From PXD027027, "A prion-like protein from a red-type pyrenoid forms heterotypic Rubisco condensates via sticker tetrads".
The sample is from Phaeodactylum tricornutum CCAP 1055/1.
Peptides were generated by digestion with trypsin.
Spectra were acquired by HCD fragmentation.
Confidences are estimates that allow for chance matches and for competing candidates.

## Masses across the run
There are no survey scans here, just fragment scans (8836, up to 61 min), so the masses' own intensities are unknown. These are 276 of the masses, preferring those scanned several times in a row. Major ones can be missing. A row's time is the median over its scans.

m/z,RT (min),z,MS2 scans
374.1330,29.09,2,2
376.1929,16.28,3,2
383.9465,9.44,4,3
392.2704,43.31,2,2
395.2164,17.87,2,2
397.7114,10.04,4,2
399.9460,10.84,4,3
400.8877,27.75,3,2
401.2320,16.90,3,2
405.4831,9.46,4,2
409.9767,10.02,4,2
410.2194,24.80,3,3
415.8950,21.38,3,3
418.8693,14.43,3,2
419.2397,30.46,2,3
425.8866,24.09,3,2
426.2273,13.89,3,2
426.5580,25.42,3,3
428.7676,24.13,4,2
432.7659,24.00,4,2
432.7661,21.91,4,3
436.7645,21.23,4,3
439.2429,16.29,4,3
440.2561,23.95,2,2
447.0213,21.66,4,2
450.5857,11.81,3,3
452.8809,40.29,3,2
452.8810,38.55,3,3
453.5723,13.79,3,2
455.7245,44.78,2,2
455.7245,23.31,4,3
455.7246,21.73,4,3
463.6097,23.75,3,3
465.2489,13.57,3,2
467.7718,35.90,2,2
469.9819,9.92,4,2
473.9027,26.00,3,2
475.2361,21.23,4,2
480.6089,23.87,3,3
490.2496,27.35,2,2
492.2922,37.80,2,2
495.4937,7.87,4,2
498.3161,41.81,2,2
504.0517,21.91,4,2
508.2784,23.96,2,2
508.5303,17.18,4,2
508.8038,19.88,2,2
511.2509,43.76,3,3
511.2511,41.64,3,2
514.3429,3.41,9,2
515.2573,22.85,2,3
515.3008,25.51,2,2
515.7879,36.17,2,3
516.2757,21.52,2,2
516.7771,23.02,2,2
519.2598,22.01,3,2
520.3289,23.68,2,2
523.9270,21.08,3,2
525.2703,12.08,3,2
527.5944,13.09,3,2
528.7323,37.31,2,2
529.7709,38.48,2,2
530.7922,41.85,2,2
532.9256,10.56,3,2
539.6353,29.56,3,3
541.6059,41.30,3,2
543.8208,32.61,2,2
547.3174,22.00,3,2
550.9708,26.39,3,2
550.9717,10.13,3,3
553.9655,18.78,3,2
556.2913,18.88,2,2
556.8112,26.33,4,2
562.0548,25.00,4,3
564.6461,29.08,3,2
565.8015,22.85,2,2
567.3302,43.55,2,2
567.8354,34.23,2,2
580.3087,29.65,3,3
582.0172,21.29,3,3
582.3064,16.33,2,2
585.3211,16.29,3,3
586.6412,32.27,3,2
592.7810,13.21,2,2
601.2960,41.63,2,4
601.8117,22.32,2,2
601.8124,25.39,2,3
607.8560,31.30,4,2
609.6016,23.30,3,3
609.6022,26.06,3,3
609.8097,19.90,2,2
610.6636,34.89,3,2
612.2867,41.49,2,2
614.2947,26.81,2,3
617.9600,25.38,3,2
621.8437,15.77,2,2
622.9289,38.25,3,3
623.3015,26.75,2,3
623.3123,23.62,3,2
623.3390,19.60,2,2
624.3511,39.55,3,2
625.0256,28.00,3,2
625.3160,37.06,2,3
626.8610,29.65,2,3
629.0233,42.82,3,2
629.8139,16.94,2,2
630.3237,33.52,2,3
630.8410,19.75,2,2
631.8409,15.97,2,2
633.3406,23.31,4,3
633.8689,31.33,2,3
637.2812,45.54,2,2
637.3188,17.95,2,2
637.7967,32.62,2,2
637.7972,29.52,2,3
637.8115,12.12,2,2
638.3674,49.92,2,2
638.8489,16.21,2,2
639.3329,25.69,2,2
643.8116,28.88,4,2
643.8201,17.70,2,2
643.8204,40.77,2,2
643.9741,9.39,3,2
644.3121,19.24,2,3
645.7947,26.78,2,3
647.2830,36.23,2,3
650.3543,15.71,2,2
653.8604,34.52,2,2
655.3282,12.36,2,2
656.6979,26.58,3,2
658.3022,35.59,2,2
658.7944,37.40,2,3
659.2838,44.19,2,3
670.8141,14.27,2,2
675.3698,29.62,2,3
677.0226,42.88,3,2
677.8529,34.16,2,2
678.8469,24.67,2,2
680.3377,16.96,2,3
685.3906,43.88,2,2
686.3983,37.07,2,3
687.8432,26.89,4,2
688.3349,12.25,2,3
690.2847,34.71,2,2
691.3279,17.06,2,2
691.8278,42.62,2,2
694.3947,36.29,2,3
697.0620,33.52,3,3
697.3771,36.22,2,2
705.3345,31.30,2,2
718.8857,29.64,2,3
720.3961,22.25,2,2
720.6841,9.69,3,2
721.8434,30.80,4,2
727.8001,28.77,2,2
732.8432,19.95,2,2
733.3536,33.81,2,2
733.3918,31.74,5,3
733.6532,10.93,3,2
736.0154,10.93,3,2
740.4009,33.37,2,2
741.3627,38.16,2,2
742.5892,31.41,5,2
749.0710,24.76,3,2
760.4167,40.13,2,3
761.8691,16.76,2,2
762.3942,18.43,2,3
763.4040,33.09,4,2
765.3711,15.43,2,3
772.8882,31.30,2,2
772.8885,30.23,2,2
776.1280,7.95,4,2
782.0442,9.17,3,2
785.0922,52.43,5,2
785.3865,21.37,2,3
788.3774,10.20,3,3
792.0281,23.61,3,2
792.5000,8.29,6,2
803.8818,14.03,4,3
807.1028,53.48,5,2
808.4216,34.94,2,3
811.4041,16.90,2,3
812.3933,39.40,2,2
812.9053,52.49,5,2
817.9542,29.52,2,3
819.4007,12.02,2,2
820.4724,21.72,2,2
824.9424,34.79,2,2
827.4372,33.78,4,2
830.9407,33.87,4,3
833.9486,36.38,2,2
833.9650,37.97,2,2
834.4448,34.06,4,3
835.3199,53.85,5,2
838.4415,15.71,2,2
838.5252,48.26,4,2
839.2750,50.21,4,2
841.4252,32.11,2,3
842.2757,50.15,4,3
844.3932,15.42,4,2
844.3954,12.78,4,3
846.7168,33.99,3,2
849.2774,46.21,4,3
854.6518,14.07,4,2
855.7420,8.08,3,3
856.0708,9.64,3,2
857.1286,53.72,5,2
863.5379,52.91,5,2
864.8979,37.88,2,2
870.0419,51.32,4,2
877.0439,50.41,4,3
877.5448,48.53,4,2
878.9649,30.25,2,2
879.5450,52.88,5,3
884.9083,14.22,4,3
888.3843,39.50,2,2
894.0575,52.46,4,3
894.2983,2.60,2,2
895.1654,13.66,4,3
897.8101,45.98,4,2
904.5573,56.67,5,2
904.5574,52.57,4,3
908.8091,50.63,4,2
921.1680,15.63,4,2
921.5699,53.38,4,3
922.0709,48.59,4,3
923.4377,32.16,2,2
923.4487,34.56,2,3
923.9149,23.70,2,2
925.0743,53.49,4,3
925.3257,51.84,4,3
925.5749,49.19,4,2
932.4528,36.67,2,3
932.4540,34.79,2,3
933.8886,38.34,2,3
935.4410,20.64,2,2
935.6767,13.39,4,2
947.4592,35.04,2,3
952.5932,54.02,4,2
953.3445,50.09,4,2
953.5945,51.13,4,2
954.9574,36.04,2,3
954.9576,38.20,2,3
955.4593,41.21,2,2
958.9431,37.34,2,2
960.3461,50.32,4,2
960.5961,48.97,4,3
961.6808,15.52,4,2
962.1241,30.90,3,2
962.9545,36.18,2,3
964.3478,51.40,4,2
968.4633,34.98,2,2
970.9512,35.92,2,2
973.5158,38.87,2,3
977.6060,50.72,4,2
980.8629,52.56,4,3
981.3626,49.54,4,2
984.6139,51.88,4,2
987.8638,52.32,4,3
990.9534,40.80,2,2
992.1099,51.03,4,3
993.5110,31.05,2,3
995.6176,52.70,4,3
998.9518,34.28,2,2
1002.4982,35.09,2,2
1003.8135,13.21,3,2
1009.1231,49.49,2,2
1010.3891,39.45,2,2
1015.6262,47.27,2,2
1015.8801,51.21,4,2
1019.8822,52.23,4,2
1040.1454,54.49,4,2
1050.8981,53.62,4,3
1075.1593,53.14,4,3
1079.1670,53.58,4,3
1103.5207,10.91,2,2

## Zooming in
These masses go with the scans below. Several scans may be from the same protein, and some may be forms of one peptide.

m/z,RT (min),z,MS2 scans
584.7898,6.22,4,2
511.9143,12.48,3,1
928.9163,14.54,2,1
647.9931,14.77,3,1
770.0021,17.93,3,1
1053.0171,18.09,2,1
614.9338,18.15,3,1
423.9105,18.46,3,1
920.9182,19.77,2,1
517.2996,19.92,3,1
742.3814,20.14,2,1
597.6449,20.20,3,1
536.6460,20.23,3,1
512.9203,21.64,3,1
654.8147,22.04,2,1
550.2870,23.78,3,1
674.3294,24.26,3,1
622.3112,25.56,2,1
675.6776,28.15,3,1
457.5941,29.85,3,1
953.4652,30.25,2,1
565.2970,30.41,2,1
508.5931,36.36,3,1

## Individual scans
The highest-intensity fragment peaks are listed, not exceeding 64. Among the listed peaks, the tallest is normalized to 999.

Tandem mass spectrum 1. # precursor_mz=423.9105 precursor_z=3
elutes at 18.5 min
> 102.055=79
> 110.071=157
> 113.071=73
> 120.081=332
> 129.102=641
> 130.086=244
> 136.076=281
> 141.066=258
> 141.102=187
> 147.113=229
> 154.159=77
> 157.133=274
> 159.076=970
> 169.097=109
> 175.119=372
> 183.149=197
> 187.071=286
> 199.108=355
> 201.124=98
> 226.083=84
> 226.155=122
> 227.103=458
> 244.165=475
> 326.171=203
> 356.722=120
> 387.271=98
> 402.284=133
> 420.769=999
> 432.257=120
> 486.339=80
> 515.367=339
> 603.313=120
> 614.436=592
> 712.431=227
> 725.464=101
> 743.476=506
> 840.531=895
Interpreted peaks:
y1 147.113
y3 402.284
y4 515.367
y5 614.436
y6 743.476
y7 840.531
y7^2+ 420.769
b2 187.071
y1-H2O 129.102
y1-NH3 130.086
y6-H2O 725.464
a2 159.076
internal PE-CO 199.108
internal PE 227.103
internal VPE 326.171
imm. E 102.055
Matches:
#1 DASGVPEVLVRK (99%)
Source protein: Plastid lipid-associated protein/fibrillin conserved domain-containing protein (PHATRDRAFT_45813, B7FYR9)

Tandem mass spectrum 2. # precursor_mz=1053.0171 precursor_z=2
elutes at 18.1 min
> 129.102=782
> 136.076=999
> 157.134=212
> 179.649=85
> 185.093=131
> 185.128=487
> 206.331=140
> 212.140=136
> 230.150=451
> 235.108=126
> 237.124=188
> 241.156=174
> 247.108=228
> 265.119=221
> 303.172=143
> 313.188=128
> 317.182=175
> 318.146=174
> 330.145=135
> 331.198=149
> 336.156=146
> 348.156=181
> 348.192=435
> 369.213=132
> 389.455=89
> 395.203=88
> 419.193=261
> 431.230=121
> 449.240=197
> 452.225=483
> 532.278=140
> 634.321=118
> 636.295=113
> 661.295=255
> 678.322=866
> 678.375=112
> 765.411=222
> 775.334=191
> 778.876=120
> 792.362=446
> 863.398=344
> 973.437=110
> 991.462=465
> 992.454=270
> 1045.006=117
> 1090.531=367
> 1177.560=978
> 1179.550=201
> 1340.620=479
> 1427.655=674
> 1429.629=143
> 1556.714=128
Interpreted peaks:
y3 395.203
y4 452.225
y6 678.322
y7 792.362
y8 863.398
y9 991.462
y10 1090.531
y11 1177.560
y12 1340.620
y13 1427.655
b2 185.128
b3 348.192
b4 449.240
b6 678.375
b7 765.411
y6-NH3 661.295
y7-NH3 775.334
y9-H2O 973.437
b4-H2O 431.230
b5-H2O 532.278
a2 157.134
internal TK-H2O 212.140
internal TK 230.150
internal AY 235.108
internal YT-CO 237.124
internal YT-H2O 247.108
internal YT 265.119
internal TTK-H2O 313.188
internal TKS 317.182
internal AYT-H2O 318.146
internal TTK 331.198
internal AYT 336.156
imm. Y 136.076
Matches:
#1 IAYTTKSYSVQANPEGGRY (99%)
Source protein: Multifunctional fusion protein (rbcS, A0T0E2)

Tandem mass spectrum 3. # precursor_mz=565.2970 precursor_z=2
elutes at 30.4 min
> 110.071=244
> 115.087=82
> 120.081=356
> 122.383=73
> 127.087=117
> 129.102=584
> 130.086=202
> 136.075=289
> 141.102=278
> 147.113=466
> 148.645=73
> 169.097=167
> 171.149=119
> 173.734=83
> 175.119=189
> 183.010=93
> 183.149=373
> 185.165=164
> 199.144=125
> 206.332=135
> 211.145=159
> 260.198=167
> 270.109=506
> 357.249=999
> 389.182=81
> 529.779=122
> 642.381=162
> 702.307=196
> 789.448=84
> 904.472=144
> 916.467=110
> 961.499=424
Interpreted peaks:
y1 147.113
y2 260.198
y3 357.249
y6 642.381
y7 789.448
y8 904.472
y9 961.499
y10^2+ 529.779
b2 169.097
y1-H2O 129.102
y1-NH3 130.086
a2 141.102
internal PL-CO 183.149
internal PL 211.145
internal PGD 270.109
imm. F 120.081
Matches:
#1 APGDFGLDPLK (99%)
Source protein: Protein fucoxanthin chlorophyll a/c protein (Lhcr2, B7G9B9)

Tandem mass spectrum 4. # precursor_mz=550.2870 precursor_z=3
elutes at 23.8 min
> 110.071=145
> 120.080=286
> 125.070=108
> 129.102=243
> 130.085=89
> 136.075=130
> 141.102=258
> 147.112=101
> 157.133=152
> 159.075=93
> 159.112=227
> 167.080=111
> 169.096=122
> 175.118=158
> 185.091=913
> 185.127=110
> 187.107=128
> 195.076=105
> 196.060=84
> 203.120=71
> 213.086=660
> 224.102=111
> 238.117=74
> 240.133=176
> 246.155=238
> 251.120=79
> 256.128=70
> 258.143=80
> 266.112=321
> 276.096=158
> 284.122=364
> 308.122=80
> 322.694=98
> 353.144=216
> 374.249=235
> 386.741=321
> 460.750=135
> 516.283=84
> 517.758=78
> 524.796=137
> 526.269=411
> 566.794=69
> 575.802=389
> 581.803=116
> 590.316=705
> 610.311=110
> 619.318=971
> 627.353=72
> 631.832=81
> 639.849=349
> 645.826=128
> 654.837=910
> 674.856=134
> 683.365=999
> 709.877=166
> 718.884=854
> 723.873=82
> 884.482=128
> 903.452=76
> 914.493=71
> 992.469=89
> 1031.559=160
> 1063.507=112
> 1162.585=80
Interpreted peaks:
y1 147.112
y3 374.249
y6^2+ 386.741
y8^2+ 524.796
y9^2+ 590.316
y10^2+ 639.849
y11^2+ 683.365
y12^2+ 718.884
b2 213.086
b3 284.122
y1-H2O 129.102
y1-NH3 130.085
y7-NH3 884.482
y8-NH3 1031.559
y8-NH3^2+ 516.283
y9-NH3^2+ 581.803
y11-NH3^2+ 674.856
y12-H2O^2+ 709.877
b2-H2O 195.076
b3-H2O 266.112
b4-H2O 353.144
a2 185.091
a3 256.128
internal PA-CO 141.102
internal AS 159.075
internal SV-CO 159.112
internal PA 169.096
internal SV 187.107
internal ASV-H2O 240.133
internal ASV 258.143
imm. F 120.080
Matches:
#1 DPASVMFELREARK (99%)
Source protein: Multifunctional fusion protein (rbcS, A0T0E2)

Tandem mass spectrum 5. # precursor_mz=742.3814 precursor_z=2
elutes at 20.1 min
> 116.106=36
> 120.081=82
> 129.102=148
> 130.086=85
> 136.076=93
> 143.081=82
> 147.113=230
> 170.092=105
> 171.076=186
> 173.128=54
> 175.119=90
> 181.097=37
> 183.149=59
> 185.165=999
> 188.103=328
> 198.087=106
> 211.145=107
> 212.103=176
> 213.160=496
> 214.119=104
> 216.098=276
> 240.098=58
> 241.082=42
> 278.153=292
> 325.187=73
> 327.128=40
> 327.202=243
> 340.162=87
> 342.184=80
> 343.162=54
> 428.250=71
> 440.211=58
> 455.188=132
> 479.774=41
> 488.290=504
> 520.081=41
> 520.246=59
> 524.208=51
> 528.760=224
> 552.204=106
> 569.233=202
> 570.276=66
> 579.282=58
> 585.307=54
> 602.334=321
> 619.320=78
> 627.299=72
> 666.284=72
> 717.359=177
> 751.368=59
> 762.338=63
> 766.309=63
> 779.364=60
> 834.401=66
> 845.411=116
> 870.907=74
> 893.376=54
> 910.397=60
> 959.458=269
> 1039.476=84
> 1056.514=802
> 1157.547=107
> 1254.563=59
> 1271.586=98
Interpreted peaks:
y1 147.113
y2 278.153
y4 488.290
y5 602.334
y6 717.359
y7 845.411
y8 959.458
y9 1056.514
y9^2+ 528.760
y10^2+ 579.282
b2 213.160
b3 327.202
b4 428.250
y1-H2O 129.102
y1-NH3 130.086
y5-NH3 585.307
y9-NH3 1039.476
y9-NH3^2+ 520.246
y10-H2O^2+ 570.276
y11-H2O^2+ 627.299
a2 185.165
internal PL-CO 183.149
internal NT-CO 188.103
internal NT-H2O 198.087
internal PL 211.145
internal PN 212.103
internal VN 214.119
internal NT 216.098
internal NPL 325.187
internal DNP 327.128
internal PNQ 340.162
internal PLM 342.184
internal DNPL 440.211
internal PNQD 455.188
internal PNQDN 569.233
internal PNQDNP 666.284
Matches:
#1 LVNTPNQDNPLMK (99%)
Source protein: Superoxide dismutase (SOD1, B7G0L6)

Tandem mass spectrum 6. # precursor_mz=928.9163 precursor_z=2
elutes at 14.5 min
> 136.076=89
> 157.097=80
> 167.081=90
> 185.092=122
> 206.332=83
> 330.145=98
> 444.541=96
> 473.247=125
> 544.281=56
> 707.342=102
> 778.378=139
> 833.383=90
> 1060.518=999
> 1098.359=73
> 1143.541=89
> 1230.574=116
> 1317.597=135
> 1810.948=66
Interpreted peaks:
y5 473.247
y6 544.281
y7 707.342
y8 778.378
y11 1060.518
y12-CH4SO 1143.541
y13-CH4SO 1230.574
internal PS-CO 157.097
internal PS-H2O 167.081
internal PS 185.092
imm. Y 136.076
Matches:
#1 GAPSYSSM(+15.99)PGQAYAGSGPR (90%)
Source protein: Uncharacterized protein (PHATRDRAFT_49957, B7GCF7)

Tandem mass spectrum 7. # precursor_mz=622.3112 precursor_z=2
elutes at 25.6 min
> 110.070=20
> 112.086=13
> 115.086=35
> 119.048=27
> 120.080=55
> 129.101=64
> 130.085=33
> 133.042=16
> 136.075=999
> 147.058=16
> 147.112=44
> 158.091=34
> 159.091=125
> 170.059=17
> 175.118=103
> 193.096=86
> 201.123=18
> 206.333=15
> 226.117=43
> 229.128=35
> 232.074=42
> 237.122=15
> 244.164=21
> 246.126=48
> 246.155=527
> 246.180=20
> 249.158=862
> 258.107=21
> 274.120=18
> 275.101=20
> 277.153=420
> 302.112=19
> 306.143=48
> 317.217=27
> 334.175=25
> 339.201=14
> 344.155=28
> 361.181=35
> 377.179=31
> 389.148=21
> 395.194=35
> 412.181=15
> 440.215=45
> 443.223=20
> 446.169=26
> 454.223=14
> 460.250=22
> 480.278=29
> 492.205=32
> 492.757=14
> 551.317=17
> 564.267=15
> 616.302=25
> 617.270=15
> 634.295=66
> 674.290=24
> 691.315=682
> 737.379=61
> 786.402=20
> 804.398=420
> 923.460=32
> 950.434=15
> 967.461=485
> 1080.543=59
Interpreted peaks:
y1 175.118
y2 246.155
y3 361.181
y4 460.250
y5 634.295
y6 691.315
y7 804.398
y8 967.461
y9 1080.543
b2 277.153
b3 440.215
y1-NH3 158.091
y2-NH3 229.128
y3-NH3 344.155
y4-NH3 443.223
y5-NH3 617.270
y6-NH3 674.290
y8-NH3 950.434
a2 249.158
internal GC(+71.04) 232.074
internal C(+71.04)V-CO 246.126
internal C(+71.04)V 274.120
internal YIG 334.175
internal C(+71.04)VD 389.148
internal GC(+71.04)VD 446.169
imm. R-NH3 112.086
imm. Y 136.075
Matches:
#1 YLYIGC(+71.04)VDAR (90%)
Source protein: Carbonic anhydrase (PHATRDRAFT_42406, B7FNU0)

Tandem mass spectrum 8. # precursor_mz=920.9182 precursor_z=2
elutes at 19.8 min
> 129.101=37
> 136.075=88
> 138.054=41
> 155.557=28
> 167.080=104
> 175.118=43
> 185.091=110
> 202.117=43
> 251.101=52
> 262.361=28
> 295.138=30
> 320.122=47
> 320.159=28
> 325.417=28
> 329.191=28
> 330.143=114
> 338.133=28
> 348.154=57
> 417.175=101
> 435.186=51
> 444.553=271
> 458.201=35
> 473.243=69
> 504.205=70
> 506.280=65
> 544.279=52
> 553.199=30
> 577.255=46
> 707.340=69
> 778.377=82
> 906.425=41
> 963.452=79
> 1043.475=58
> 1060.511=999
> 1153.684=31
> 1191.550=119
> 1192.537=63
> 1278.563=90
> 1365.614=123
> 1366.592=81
Against scan 6, this peptide measures about 16.00 Da lighter. The peaks in common include scan 6's y5, y6, y7, y8 and y11.
Interpreted peaks:
y1 175.118
y3 329.191
y5 473.243
y6 544.279
y7 707.340
y8 778.377
y9 906.425
y10 963.452
y11 1060.511
y12 1191.550
y14 1365.614
y11-NH3 1043.475
b4-H2O 295.138
b5-H2O 458.201
internal PS-H2O 167.080
internal PS 185.091
internal SY 251.101
internal SYS-H2O 320.122
internal PSY-H2O 330.143
internal SYS 338.133
internal PSY 348.154
internal PSYS 435.186
imm. Y 136.075
Matches:
#1 GAPSYSSMPGQAYAGSGPR (99%)
Source protein: Uncharacterized protein (PHATRDRAFT_49957, B7GCF7)

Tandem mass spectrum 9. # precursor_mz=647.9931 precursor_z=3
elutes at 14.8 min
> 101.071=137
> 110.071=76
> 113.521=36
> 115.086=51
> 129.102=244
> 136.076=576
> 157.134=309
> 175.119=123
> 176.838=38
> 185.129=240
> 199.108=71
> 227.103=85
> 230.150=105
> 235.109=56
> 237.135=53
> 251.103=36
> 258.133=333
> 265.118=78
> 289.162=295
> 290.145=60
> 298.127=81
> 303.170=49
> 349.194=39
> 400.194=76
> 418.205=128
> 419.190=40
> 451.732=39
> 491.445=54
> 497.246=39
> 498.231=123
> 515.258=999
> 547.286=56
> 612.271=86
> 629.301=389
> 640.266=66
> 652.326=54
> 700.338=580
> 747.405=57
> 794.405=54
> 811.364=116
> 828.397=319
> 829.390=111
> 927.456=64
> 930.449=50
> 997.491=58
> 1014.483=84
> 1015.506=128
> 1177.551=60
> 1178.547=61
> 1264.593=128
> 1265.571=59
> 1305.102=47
Relative to scan 2, the neutral mass is about 163.06 Da lighter. Recurring here: scan 2's b2. Moved by the same mass: scan 2's y4 to 289.162 (y3 here), y6 to 515.258 (y5 here), y7 to 629.301 (y6 here), y8 to 700.338 (y7 here), y9 to 828.397 (y8 here).
Interpreted peaks:
y1 175.119
y3 289.162
y4 418.205
y5 515.258
y5^2+ 258.133
y6 629.301
y7 700.338
y8 828.397
y11 1177.551
y12 1264.593
b2 185.129
b9 1015.506
y4-H2O 400.194
y5-H2O 497.246
y5-NH3 498.231
y6-NH3 612.271
y8-NH3 811.364
b7-H2O 747.405
b9-H2O 997.491
a2 157.134
internal PE-CO 199.108
internal PE 227.103
internal TK 230.150
internal AY 235.109
internal SY 251.103
internal YT 265.118
imm. Q 101.071
imm. Y 136.076
y11 isotope 1178.547
Matches:
#1 IAYTTKSYSVQANPEGGR (99%)
Source protein: Multifunctional fusion protein (rbcS, A0T0E2)

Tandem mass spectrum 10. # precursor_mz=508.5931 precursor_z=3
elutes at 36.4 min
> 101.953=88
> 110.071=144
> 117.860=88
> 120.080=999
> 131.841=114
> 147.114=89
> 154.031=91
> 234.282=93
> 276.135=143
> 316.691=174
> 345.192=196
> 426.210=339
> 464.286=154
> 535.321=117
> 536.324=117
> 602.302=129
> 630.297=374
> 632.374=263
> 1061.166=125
Interpreted peaks:
y1 147.114
y4 464.286
y5 535.321
y6 632.374
y6^2+ 316.691
b4 426.210
b6 630.297
a6 602.302
internal AGF 276.135
imm. F 120.080
Matches:
#1 RPGDFGFDPAGFLK (90%)
Source protein: Protein fucoxanthin chlorophyll a/c protein (Lhcr4, B7FQE1)

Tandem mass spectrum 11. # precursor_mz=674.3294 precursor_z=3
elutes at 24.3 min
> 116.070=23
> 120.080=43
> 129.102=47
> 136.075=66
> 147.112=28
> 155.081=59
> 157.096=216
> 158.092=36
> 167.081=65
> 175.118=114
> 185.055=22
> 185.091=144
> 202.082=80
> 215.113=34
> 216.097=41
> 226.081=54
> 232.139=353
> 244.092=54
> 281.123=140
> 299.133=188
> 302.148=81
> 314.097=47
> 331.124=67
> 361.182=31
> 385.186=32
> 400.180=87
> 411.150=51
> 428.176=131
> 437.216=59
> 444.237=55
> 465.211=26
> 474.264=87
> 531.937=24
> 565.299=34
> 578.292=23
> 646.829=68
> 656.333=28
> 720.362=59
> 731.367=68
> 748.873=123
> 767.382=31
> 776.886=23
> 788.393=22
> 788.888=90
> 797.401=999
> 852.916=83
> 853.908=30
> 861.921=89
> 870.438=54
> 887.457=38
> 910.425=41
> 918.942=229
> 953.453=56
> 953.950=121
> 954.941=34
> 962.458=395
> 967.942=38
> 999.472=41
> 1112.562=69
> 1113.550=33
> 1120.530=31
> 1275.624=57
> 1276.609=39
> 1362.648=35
Interpreted peaks:
y1 175.118
y2 232.139
y3 361.182
y4 474.264
y6 731.367
y7 887.457
y7^2+ 444.237
y9^2+ 565.299
y10^2+ 646.829
y11^2+ 720.362
y12^2+ 748.873
y13^2+ 797.401
y14^2+ 861.921
y15^2+ 918.942
y16^2+ 962.458
b2 185.091
b3 299.133
b4 428.176
y1-NH3 158.092
y2-NH3 215.113
y7-NH3 870.438
y8-NH3 999.472
y9-NH3 1112.562
y10-NH3 1275.624
y13-H2O^2+ 788.393
y13-NH3^2+ 788.888
y14-H2O^2+ 852.916
y15-NH3^2+ 910.425
y16-H2O^2+ 953.453
y16-NH3^2+ 953.950
b2-H2O 167.081
b3-H2O 281.123
b4-NH3 411.150
a2 157.096
a4 400.180
internal PG 155.081
internal SN 202.082
internal NE-CO 216.097
internal NE-H2O 226.081
internal NE 244.092
internal PGF 302.148
internal SNE 331.124
internal PGFY 465.211
internal PGFYL 578.292
imm. F 120.080
imm. Y 136.075
Matches:
#1 PSNEPGFYLERQELEGR (99%)
Source protein: Multifunctional fusion protein (rbcS, A0T0E2)

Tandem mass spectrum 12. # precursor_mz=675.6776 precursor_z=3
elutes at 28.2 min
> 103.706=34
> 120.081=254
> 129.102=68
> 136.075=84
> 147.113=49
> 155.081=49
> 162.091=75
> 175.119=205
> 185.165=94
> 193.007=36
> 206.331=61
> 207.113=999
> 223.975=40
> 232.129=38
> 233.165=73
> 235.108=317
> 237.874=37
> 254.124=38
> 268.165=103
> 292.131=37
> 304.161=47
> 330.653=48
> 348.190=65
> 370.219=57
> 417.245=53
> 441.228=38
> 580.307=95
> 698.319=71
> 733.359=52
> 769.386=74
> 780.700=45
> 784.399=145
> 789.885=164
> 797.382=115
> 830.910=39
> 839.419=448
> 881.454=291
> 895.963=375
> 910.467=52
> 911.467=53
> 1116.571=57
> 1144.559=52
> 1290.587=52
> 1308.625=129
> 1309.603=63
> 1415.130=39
Interpreted peaks:
y1 175.119
y2 304.161
y3 417.245
y4 580.307
y6 784.399
y7 881.454
y7^2+ 441.228
y11 1308.625
y13^2+ 789.885
y14^2+ 839.419
y15^2+ 895.963
b2 235.108
b3 348.190
b10 1144.559
y14-NH3^2+ 830.910
a2 207.113
a10 1116.571
internal PG 155.081
internal VNR 370.219
imm. F 120.081
imm. Y 136.075
Matches:
#1 SFIVNRPSNEPGFYLER (99%)
Source protein: Multifunctional fusion protein (rbcS, A0T0E2)

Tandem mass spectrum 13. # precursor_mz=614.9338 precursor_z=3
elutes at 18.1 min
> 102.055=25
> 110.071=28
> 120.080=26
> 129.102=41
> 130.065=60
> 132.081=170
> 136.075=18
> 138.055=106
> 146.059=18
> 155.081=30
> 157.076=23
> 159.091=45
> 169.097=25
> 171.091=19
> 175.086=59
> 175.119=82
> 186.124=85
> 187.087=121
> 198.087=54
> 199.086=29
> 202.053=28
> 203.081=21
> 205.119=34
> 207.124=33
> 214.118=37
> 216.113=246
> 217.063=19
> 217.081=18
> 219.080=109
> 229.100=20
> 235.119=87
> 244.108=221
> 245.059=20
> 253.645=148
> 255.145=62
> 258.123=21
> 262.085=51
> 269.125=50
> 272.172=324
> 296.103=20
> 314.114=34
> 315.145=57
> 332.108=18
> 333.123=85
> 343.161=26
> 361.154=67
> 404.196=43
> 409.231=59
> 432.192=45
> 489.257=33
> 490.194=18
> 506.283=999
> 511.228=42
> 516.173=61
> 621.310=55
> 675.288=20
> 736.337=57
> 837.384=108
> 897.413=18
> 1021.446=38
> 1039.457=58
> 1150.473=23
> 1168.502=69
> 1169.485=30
Interpreted peaks:
y1 175.119
y2 272.172
y3 409.231
y3^2+ 205.119
y4 506.283
y4^2+ 253.645
y5 621.310
y6 736.337
y7 837.384
y8 1039.457
y9 1168.502
b2 244.108
b3 315.145
b6 675.288
y2-NH3 255.145
y4-NH3 489.257
y8-H2O 1021.446
y8-H2O^2+ 511.228
a2 216.113
internal NV-CO 186.124
internal PH-CO 207.124
internal NV 214.118
internal TD 217.081
internal AM(+15.99) 219.080
internal PH 235.119
internal WA 258.123
internal M(+15.99)N 262.085
internal TDD 332.108
internal AM(+15.99)N 333.123
internal NVE 343.161
internal M(+15.99)NV 361.154
internal AM(+15.99)NV 432.192
internal M(+15.99)NVE 490.194
imm. E 102.055
imm. H 110.071
imm. W 159.091
Matches:
#1 GWAM(+15.99)NVEW(+15.99)TDDPHPR (90%)
Source protein: Multifunctional fusion protein (rbcS, A0T0E2)

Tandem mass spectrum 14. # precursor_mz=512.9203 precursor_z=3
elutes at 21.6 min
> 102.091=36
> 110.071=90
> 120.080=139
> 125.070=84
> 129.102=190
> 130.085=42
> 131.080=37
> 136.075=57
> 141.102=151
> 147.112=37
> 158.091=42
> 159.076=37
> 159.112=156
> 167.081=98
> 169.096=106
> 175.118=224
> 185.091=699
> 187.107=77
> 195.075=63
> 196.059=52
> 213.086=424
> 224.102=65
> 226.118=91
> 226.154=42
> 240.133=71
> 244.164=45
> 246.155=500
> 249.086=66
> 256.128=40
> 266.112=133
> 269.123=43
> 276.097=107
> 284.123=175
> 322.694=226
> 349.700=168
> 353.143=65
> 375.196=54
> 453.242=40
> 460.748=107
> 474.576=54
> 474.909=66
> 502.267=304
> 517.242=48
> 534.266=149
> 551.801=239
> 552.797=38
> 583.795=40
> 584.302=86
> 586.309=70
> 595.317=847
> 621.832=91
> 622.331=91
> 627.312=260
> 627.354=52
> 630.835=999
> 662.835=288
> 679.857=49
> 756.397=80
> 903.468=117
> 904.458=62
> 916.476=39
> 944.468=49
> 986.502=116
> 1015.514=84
Against scan 4, the neutral mass is about 112.10 Da lighter. Shared peaks include that scan's b2 and b3. Shifted by that mass, divided by the ion's charge: scan 4's y9^2+ to 534.266 (y8^2+ here), y10^2+ to 583.795 (y9^2+ here), y11^2+ to 627.312 (y10^2+ here), y12^2+ to 662.835 (y11^2+ here).
Interpreted peaks:
y1 175.118
y2 246.155
y3 375.196
y5^2+ 322.694
y7^2+ 460.748
y8^2+ 534.266
y9^2+ 583.795
y10^2+ 627.312
y11^2+ 662.835
y12^3+ 474.576
b2 213.086
b3 284.123
y1-NH3 158.091
y5-NH3 627.354
y6-NH3 756.397
y7-NH3 903.468
y8-CH4SO^2+ 502.267
y9-CH4SO^2+ 551.801
y10-CH4SO^2+ 595.317
y11-CH4SO^2+ 630.835
b2-H2O 195.075
b3-H2O 266.112
b4-H2O 353.143
a2 185.091
a3 256.128
internal AS-CO 131.080
internal PA-CO 141.102
internal AS 159.076
internal SV-CO 159.112
internal PA 169.096
internal SV 187.107
imm. F 120.080
y12^3+ isotope 474.909
Matches:
#1 DPASVM(+15.99)FELREAR (99%)
Source protein: Multifunctional fusion protein (rbcS, A0T0E2)

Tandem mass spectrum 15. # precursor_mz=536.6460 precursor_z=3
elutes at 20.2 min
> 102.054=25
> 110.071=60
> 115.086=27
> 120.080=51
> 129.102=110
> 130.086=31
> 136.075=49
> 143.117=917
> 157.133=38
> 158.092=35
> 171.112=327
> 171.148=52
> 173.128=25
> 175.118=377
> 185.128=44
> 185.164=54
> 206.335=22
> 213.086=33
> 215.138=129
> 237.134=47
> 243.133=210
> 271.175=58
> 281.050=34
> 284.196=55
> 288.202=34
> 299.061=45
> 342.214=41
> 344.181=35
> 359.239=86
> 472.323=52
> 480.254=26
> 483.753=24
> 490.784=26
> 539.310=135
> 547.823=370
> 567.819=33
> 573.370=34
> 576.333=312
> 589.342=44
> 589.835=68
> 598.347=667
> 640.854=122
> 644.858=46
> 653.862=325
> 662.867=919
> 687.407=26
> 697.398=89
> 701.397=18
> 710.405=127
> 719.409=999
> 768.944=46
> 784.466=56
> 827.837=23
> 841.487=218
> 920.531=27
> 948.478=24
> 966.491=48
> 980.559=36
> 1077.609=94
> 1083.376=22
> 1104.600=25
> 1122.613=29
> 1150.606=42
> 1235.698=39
Interpreted peaks:
y1 175.118
y2 288.202
y3 359.239
y4 472.323
y5 573.370
y6 687.407
y7 784.466
y8 841.487
y10^2+ 547.823
y11^2+ 598.347
y12^2+ 662.867
y13^2+ 719.409
y14^2+ 768.944
b2 171.112
b3 284.196
y1-NH3 158.092
y2-NH3 271.175
y3-NH3 342.214
y9-NH3 980.559
y9-NH3^2+ 490.784
y10-NH3 1077.609
y10-NH3^2+ 539.310
y11-H2O^2+ 589.342
y11-NH3^2+ 589.835
y12-H2O^2+ 653.862
y13-H2O^2+ 710.405
a2 143.117
internal IA-CO 157.133
internal IA 185.128
internal TI 215.138
internal IE 243.133
internal IET 344.181
imm. E 102.054
Matches:
#1 AVIETPRGPNTIAIR (99%)
Source protein: Uncharacterized protein (PHATRDRAFT_50214, B7GDC2)

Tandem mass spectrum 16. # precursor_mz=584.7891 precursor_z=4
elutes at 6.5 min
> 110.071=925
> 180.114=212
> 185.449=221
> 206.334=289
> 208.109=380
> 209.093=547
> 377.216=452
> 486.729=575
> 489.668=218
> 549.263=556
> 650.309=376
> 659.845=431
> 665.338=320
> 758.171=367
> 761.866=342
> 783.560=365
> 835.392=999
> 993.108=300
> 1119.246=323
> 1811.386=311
Interpreted peaks:
y3 377.216
y5 549.263
y6 650.309
y8 835.392
y9^2+ 486.729
b2-H2O 208.109
b2-NH3 209.093
imm. H 110.071
Matches:
#1 QPGSTVHGRLETTHGQTGDTTR (60%)

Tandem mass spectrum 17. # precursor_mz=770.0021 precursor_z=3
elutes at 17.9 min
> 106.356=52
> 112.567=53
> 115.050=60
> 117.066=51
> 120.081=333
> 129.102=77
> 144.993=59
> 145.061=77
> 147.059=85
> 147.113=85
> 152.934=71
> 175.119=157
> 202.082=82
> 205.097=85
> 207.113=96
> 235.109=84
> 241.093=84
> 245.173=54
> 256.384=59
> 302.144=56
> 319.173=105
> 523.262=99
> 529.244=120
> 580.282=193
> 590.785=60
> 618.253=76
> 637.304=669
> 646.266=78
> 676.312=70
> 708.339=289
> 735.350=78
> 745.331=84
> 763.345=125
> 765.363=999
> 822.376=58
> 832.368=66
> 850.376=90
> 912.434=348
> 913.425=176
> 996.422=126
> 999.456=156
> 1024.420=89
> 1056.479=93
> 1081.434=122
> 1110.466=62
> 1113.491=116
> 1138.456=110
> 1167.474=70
Interpreted peaks:
y1 175.119
y3 319.173
y5 523.262
y6 580.282
y7 637.304
y8 708.339
y9 765.363
y10 912.434
y11 999.456
y12 1056.479
y13 1113.491
b2 145.061
b3 202.082
b7 529.244
b8 676.312
b9 763.345
b10 850.376
b11 1024.420
b12 1081.434
b13 1138.456
y3-NH3 302.144
b4-H2O 241.093
b9-H2O 745.331
b10-H2O 832.368
b15-NH3^2+ 618.253
b16-H2O^2+ 646.266
a2 117.066
a9 735.350
a11 996.422
a13 1110.466
internal GG 115.050
internal FG 205.097
internal FS-CO 207.113
internal FS 235.109
imm. F 120.081
Matches:
#1 SGGGGGRFSSC(+71.04)GGGGGSFGAGGGFGSR (90%)

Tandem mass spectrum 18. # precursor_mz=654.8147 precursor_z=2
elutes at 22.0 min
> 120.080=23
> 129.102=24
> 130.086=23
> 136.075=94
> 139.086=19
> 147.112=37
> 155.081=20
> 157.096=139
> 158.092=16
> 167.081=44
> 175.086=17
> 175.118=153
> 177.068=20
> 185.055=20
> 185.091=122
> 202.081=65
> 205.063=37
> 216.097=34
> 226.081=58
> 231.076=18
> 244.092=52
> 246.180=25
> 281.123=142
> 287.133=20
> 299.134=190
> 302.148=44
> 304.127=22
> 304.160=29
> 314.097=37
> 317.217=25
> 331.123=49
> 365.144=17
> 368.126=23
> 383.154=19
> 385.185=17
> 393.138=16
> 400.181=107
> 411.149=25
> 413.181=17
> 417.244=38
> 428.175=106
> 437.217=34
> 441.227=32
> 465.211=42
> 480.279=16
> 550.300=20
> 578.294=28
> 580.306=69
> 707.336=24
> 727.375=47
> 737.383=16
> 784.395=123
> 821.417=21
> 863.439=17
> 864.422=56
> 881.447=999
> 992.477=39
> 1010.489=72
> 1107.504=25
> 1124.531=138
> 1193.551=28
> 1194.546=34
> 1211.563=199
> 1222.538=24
Against scan 11, the neutral mass is about 712.35 Da lighter. Recurring here: that scan's b2, b3, b4 and y1. Moved by the same mass, divided by the ion's charge: that scan's y13^2+ to 441.227 (y7^2+ here).
Interpreted peaks:
y1 175.118
y2 304.160
y3 417.244
y4 580.306
y5 727.375
y6 784.395
y7 881.447
y7^2+ 441.227
y8 1010.489
y9 1124.531
y10 1211.563
b2 185.091
b3 299.134
b4 428.175
y1-NH3 158.092
y2-NH3 287.133
y7-H2O 863.439
y7-NH3 864.422
y8-H2O 992.477
y9-NH3 1107.504
y10-H2O 1193.551
y10-NH3 1194.546
b2-H2O 167.081
b3-H2O 281.123
b4-NH3 411.149
a2 157.096
a4 400.181
internal PG 155.081
internal SN 202.081
internal NE-CO 216.097
internal NE-H2O 226.081
internal NE 244.092
internal PGF 302.148
internal SNE 331.123
internal PGFY 465.211
internal PGFYL 578.294
internal PGFYLE 707.336
imm. F 120.080
imm. Y 136.075
Matches:
#1 PSNEPGFYLER (99%)
Source protein: Multifunctional fusion protein (rbcS, A0T0E2)

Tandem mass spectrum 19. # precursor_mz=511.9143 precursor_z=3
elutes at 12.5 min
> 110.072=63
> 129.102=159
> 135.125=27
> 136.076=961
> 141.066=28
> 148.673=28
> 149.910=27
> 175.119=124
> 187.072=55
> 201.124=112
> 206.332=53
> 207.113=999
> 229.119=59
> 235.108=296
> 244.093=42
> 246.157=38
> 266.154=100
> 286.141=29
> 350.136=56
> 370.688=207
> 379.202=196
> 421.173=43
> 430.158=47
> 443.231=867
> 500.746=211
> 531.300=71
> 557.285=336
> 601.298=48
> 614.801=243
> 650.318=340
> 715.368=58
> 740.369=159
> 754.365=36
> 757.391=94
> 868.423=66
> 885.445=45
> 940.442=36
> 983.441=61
Interpreted peaks:
y1 175.119
y2 246.157
y4 531.300
y4^2+ 266.154
y6 757.391
y6^2+ 379.202
y8 885.445
y8^2+ 443.231
y9^2+ 500.746
y10^2+ 557.285
y11^2+ 614.801
y12^2+ 650.318
b2 235.108
b4 421.173
y6-NH3 740.369
y6-NH3^2+ 370.688
y8-NH3 868.423
a2 207.113
internal AD 187.072
internal DI-CO 201.124
internal DI 229.119
internal DGA 244.093
internal IDG 286.141
internal YAD 350.136
imm. Y 136.076
Matches:
#1 AYADIDGAPEERAR (99%)
Source protein: Elongation factor Tu, chloroplastic (tufA, A0T0K6)

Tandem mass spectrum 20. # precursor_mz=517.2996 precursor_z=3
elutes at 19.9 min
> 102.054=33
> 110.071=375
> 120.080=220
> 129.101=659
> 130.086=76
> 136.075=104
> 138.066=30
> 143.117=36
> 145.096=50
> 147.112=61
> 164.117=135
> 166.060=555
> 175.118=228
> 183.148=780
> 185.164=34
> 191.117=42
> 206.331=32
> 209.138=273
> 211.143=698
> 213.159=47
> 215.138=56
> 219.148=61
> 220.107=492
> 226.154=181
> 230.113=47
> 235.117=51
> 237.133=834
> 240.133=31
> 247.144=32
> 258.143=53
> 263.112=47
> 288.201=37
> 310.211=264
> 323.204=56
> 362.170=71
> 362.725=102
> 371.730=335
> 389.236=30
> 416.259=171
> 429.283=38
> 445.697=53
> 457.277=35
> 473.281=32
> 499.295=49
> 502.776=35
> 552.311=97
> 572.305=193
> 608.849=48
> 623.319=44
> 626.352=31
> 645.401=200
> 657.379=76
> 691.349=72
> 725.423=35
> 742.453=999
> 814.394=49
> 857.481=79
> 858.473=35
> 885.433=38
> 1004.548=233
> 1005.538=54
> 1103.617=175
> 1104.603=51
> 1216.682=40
Interpreted peaks:
y1 175.118
y2 288.201
y4 416.259
y6 645.401
y6^2+ 323.204
y7 742.453
y7^2+ 371.730
y8 857.481
y9 1004.548
y9^2+ 502.776
y10 1103.617
y10^2+ 552.311
y11^2+ 608.849
y12^2+ 657.379
b2 237.133
y5-H2O 499.295
y7-NH3 725.423
y7-H2O^2+ 362.725
a2 209.138
internal PI-CO 183.148
internal IV-CO 185.164
internal PI 211.143
internal IV 213.159
internal VF-CO 219.148
internal PK 226.154
internal TGA 230.113
internal HP 235.117
internal VF 247.144
internal PIV 310.211
internal VFD 362.170
internal PIVF 457.277
internal PIVFD 572.305
imm. H 110.071
imm. F 120.080
Matches:
#1 VHPIVFDPKTGAIR (99%)
Source protein: Carbonic anhydrase (PHATRDRAFT_42406, B7FNU0)

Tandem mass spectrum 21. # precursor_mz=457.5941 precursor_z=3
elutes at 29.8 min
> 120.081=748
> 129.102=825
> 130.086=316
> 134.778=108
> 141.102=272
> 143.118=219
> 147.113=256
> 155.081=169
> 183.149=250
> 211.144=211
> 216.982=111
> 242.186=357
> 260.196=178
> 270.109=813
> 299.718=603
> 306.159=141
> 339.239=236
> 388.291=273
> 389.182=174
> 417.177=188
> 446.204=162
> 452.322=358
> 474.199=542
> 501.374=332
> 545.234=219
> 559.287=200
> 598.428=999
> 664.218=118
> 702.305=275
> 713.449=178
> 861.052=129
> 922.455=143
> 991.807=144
Relative to scan 3, the neutral mass is about 241.18 Da heavier. Recurring here: scan 3's y1 and y2. Shifted by that mass: that scan's y3 to 598.428 (y5 here).
Interpreted peaks:
y1 147.113
y2 260.196
y3 388.291
y4 501.374
y5 598.428
y5^2+ 299.718
y6 713.449
b6 545.234
y1-H2O 129.102
y1-NH3 130.086
y2-H2O 242.186
a2 141.102
internal PG 155.081
internal PL-CO 183.149
internal PL 211.144
internal PGD 270.109
internal PLK 339.239
internal PGDF 417.177
internal PLKI 452.322
internal PGDFG 474.199
imm. F 120.081
Matches:
#1 APGDFGLDPLKIK (99%)
Source protein: Protein fucoxanthin chlorophyll a/c protein (Lhcr2, B7G9B9)

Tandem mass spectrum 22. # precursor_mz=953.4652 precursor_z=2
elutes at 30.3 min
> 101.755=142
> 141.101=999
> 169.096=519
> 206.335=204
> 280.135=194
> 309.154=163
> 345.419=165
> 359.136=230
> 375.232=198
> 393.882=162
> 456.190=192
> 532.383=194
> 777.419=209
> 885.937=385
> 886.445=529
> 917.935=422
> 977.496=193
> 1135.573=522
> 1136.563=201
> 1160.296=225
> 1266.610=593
Interpreted peaks:
y3 375.232
y7 777.419
y9 977.496
y11 1135.573
y12 1266.610
y17^2+ 917.935
b2 169.096
y17-CH4SO^2+ 885.937
a2 141.101
internal PPN 309.154
internal PNM(+15.99) 359.136
internal PPNM(+15.99) 456.190
y17-CH4SO^2+ isotope 886.445
Matches:
#1 APPNM(+15.99)IMGTEAGTMLTVR (85%)
Source protein: Carbonic anhydrase (PHATRDRAFT_42406, B7FNU0)

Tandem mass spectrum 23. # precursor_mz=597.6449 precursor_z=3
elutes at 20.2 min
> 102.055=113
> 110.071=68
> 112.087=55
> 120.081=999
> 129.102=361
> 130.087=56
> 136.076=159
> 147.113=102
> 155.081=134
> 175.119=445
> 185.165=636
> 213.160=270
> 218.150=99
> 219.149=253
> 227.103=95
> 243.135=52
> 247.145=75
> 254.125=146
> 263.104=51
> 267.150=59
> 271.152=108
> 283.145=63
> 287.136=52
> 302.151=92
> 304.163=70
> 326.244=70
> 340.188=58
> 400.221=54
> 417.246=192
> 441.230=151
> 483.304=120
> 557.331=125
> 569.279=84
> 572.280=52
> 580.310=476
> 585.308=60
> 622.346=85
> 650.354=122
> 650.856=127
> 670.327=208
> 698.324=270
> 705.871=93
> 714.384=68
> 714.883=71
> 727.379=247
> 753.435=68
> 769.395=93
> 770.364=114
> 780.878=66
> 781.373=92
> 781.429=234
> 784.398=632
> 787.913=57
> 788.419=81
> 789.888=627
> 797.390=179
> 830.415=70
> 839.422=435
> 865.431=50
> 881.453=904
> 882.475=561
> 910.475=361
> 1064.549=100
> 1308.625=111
Compared with scan 12, the neutral mass is about 234.10 Da lighter. Recurring here: that scan's y3, y4, y6, y7, y7^2+, y11, y13^2+ and y14^2+. Shifted by that mass: scan 12's b10 to 910.475 (b8 here).
Interpreted peaks:
y1 175.119
y2 304.163
y3 417.246
y4 580.310
y5 727.379
y6 784.398
y7 881.453
y7^2+ 441.230
y11 1308.625
y13^2+ 789.888
y14^2+ 839.422
b2 213.160
b4 483.304
b7 781.429
b8 910.475
b10 1064.549
y2-NH3 287.136
y3-NH3 400.221
y13-H2O^2+ 780.878
y13-NH3^2+ 781.373
y14-H2O^2+ 830.415
a2 185.165
a7 753.435
a8 882.475
internal PG 155.081
internal EP 227.103
internal LE 243.135
internal NR 271.152
internal PGF 302.151
imm. E 102.055
imm. R-NH3 112.087
imm. F 120.081
imm. Y 136.076
Matches:
#1 IVNRPSNEPGFYLER (99%)
Source protein: Multifunctional fusion protein (rbcS, A0T0E2)

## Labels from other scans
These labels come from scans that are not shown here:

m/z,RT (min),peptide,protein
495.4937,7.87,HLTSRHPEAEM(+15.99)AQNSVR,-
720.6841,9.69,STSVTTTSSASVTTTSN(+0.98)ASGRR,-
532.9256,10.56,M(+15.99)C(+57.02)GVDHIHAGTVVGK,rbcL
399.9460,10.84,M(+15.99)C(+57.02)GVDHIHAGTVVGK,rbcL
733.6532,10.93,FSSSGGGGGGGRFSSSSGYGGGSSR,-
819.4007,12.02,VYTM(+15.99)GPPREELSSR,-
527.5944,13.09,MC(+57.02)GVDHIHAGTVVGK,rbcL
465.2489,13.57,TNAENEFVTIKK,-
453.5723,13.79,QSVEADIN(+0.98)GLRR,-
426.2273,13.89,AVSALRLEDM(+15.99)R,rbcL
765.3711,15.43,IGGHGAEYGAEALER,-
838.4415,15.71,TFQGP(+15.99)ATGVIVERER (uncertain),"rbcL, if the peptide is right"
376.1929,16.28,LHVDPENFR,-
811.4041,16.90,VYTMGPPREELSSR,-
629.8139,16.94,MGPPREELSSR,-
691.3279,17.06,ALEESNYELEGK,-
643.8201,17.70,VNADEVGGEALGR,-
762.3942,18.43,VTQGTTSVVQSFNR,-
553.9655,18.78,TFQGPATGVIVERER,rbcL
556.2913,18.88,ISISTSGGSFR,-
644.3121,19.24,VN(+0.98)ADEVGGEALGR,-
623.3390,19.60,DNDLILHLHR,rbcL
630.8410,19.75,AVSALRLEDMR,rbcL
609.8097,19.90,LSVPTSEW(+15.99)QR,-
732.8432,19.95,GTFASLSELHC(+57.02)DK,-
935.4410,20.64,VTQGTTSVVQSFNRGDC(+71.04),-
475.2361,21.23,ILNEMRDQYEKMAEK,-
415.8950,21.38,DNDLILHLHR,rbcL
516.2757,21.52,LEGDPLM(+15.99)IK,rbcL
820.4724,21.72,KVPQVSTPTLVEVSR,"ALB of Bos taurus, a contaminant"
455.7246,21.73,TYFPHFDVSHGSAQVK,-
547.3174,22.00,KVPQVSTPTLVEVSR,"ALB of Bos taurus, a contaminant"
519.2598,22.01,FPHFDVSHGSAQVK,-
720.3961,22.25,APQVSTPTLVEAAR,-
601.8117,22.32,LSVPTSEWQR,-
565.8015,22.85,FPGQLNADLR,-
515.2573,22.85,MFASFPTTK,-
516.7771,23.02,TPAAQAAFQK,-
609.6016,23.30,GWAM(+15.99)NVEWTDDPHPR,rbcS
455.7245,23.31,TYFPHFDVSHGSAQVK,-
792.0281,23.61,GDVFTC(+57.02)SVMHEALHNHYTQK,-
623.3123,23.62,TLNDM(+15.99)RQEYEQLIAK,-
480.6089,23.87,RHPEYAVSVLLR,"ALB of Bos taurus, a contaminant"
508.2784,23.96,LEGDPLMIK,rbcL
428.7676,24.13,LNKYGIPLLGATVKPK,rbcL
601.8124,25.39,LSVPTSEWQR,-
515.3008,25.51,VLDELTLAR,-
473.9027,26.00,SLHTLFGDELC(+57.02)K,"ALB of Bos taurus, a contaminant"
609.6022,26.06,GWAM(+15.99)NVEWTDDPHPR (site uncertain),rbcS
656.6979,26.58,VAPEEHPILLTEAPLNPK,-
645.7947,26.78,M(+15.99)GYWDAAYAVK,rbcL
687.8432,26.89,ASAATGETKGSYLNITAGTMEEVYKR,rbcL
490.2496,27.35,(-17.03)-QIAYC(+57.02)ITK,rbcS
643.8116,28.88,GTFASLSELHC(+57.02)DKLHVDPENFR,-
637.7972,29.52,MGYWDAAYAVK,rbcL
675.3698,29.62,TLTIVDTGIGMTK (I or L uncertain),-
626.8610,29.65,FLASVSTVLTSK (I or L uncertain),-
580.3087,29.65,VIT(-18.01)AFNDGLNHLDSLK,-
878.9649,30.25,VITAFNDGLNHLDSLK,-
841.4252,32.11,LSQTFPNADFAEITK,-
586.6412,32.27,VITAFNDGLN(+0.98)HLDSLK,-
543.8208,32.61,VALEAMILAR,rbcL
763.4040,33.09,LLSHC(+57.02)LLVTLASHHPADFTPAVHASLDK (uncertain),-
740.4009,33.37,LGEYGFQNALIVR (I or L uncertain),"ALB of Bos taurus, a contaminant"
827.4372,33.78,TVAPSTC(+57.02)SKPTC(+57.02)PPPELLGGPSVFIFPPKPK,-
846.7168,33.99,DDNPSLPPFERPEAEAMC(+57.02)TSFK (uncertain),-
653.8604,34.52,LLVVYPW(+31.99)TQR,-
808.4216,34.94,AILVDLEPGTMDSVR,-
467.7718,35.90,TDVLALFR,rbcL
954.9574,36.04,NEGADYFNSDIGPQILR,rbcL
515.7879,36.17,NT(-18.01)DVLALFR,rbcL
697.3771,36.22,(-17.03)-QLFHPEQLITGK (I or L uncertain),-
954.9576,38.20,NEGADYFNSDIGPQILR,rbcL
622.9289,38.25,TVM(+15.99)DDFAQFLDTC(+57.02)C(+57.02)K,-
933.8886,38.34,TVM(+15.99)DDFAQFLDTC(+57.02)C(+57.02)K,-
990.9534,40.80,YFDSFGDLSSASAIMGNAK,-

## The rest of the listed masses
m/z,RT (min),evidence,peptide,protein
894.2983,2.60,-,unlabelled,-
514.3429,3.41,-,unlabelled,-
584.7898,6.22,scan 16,QPGSTVHGRLETTHGQTGDTTR (uncertain),-
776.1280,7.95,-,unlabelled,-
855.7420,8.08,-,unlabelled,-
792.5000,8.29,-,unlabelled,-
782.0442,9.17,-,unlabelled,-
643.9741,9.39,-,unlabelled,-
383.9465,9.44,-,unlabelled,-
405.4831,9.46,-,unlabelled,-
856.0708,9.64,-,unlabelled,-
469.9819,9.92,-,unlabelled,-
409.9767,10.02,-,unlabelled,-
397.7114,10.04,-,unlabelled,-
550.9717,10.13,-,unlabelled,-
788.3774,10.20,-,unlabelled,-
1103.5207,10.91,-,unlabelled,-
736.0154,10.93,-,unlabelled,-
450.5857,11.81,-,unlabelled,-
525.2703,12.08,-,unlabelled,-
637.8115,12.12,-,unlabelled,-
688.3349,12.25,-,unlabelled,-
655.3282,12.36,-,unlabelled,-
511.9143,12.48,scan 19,AYADIDGAPEERAR,tufA
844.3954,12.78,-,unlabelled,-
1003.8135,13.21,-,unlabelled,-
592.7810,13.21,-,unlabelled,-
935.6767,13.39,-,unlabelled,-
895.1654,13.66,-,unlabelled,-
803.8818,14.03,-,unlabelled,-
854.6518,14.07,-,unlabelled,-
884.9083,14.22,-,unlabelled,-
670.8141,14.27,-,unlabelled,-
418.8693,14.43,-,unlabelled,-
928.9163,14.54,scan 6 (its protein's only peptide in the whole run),GAPSYSSM(+15.99)PGQAYAGSGPR,Uncharacterized protein (B7GCF7) (rests on one peptide)
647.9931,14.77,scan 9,IAYTTKSYSVQANPEGGR,rbcS
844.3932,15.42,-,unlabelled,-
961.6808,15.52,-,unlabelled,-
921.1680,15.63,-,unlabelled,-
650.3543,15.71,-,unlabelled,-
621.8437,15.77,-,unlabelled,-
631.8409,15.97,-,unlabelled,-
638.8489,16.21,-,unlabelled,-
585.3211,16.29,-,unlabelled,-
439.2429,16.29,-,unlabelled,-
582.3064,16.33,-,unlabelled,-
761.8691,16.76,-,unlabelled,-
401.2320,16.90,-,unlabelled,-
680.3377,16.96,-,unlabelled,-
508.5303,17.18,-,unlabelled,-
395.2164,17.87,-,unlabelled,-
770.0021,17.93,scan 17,SGGGGGRFSSC(+71.04)GGGGGSFGAGGGFGSR,-
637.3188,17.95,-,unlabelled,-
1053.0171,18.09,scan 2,IAYTTKSYSVQANPEGGRY,rbcS
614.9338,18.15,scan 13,GWAM(+15.99)NVEW(+15.99)TDDPHPR,rbcS
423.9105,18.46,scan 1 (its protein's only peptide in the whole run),DASGVPEVLVRK,Plastid lipid-associated protein/fibrillin conserved domain-containing protein (B7FYR9) (rests on one peptide)
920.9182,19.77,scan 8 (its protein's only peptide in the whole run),GAPSYSSMPGQAYAGSGPR,Uncharacterized protein (B7GCF7) (rests on one peptide)
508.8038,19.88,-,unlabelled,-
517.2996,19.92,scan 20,VHPIVFDPKTGAIR,Carbonic anhydrase (B7FNU0)
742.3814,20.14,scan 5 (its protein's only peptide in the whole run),LVNTPNQDNPLMK,SOD1 (rests on one peptide)
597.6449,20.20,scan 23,IVNRPSNEPGFYLER,rbcS
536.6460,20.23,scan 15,AVIETPRGPNTIAIR,Uncharacterized protein (B7GDC2)
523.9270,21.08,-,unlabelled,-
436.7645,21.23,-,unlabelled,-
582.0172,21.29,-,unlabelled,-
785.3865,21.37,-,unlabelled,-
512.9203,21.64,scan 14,DPASVM(+15.99)FELREAR,rbcS
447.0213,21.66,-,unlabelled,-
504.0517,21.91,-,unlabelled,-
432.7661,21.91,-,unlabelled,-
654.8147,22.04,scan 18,PSNEPGFYLER,rbcS
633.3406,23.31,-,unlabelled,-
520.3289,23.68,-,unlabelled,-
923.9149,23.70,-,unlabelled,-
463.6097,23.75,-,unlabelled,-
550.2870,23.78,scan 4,DPASVMFELREARK,rbcS
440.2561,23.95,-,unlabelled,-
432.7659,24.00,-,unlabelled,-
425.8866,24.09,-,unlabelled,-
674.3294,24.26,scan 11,PSNEPGFYLERQELEGR,rbcS
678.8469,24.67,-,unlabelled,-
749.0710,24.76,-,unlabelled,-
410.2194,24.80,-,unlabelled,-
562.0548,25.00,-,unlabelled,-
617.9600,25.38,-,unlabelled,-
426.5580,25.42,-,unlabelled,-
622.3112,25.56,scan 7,YLYIGC(+71.04)VDAR,Carbonic anhydrase (B7FNU0)
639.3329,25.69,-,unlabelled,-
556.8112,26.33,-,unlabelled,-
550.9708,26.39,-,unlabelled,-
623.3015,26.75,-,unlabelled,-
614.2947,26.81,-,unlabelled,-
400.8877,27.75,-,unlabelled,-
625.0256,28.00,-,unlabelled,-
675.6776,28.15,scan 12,SFIVNRPSNEPGFYLER,rbcS
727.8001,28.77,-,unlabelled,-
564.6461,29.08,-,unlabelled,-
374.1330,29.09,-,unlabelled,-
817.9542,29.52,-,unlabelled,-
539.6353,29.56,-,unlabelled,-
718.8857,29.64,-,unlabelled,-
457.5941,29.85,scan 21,APGDFGLDPLKIK,Lhcr2
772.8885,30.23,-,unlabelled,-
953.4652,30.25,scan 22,APPNM(+15.99)IMGTEAGTMLTVR,Carbonic anhydrase (B7FNU0)
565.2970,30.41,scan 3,APGDFGLDPLK,Lhcr2
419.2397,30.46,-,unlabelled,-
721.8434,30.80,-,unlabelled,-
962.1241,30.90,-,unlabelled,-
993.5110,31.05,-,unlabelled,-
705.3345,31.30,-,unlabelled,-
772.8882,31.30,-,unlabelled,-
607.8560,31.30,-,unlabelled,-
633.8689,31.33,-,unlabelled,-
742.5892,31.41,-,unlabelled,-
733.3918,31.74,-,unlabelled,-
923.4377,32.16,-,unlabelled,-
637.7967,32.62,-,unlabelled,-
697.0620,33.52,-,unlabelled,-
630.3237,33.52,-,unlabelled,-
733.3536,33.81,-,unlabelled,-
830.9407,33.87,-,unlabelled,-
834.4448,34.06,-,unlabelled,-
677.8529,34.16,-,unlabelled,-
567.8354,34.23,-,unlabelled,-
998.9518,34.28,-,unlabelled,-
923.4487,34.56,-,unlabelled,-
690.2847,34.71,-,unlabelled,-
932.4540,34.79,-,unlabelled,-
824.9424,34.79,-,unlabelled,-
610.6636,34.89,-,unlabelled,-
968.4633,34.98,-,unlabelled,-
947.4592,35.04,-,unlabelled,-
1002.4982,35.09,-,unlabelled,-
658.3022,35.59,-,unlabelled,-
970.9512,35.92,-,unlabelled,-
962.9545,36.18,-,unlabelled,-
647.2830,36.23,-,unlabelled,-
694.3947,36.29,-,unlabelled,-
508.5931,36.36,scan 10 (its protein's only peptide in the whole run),RPGDFGFDPAGFLK,Lhcr4 (rests on one peptide)
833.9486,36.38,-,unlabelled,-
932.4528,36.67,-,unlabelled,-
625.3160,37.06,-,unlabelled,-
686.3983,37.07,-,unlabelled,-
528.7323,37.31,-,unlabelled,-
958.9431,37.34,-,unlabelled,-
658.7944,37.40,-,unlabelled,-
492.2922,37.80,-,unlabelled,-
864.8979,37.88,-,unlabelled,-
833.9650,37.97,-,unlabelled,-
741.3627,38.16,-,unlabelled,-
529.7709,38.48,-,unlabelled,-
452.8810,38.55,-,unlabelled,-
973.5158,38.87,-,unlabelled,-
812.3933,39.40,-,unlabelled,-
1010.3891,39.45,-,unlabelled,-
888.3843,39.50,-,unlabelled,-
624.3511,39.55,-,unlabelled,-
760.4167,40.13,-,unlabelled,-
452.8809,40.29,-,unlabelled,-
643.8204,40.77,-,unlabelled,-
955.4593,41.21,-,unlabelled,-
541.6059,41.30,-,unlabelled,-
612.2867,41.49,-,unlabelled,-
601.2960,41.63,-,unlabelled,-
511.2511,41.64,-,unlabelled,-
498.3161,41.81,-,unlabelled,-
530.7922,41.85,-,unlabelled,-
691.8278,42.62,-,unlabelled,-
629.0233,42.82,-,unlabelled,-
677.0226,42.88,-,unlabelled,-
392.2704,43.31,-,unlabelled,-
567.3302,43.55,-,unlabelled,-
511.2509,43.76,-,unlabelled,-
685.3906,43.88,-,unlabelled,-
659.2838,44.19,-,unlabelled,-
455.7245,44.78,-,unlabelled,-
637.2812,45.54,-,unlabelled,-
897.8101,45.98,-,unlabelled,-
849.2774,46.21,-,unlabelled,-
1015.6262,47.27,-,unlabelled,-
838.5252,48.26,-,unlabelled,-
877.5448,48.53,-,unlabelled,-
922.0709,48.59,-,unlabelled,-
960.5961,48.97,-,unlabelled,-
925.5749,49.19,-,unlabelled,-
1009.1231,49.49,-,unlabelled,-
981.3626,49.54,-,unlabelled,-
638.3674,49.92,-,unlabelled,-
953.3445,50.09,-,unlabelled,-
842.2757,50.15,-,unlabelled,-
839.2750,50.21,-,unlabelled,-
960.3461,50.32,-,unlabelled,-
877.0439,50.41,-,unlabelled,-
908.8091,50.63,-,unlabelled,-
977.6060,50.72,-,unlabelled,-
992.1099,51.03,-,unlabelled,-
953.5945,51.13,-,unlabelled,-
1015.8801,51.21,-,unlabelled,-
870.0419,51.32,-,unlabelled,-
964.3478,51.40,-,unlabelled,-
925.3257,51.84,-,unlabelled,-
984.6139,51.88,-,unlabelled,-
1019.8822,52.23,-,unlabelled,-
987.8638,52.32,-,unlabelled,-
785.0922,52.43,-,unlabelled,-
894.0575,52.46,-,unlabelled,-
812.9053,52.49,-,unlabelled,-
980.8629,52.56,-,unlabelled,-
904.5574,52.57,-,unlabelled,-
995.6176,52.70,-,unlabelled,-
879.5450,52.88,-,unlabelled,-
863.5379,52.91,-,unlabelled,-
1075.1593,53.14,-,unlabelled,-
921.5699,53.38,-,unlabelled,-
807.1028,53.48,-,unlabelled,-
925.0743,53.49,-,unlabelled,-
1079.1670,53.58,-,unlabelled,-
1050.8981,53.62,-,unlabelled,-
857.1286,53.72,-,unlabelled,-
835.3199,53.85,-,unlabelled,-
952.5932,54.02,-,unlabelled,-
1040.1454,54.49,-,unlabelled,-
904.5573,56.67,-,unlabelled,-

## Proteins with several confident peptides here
- Scans 2, 4, 9, 11, 12, 13, 14, 18 and 23: 9 peptides of Multifunctional fusion protein (rbcS, A0T0E2). These scans cover residues 30-44, 60-73, 97-119 and 121-139 of its 139 residues.
- Scans 3 and 21: 2 peptides of Protein fucoxanthin chlorophyll a/c protein (Lhcr2, B7G9B9). These scans cover residues 157-169 of its 216 residues.
- Scans 7, 20 and 22: 3 peptides of Carbonic anhydrase (PHATRDRAFT_42406, B7FNU0). These scans cover residues 92-119 and 240-253 of its 282 residues.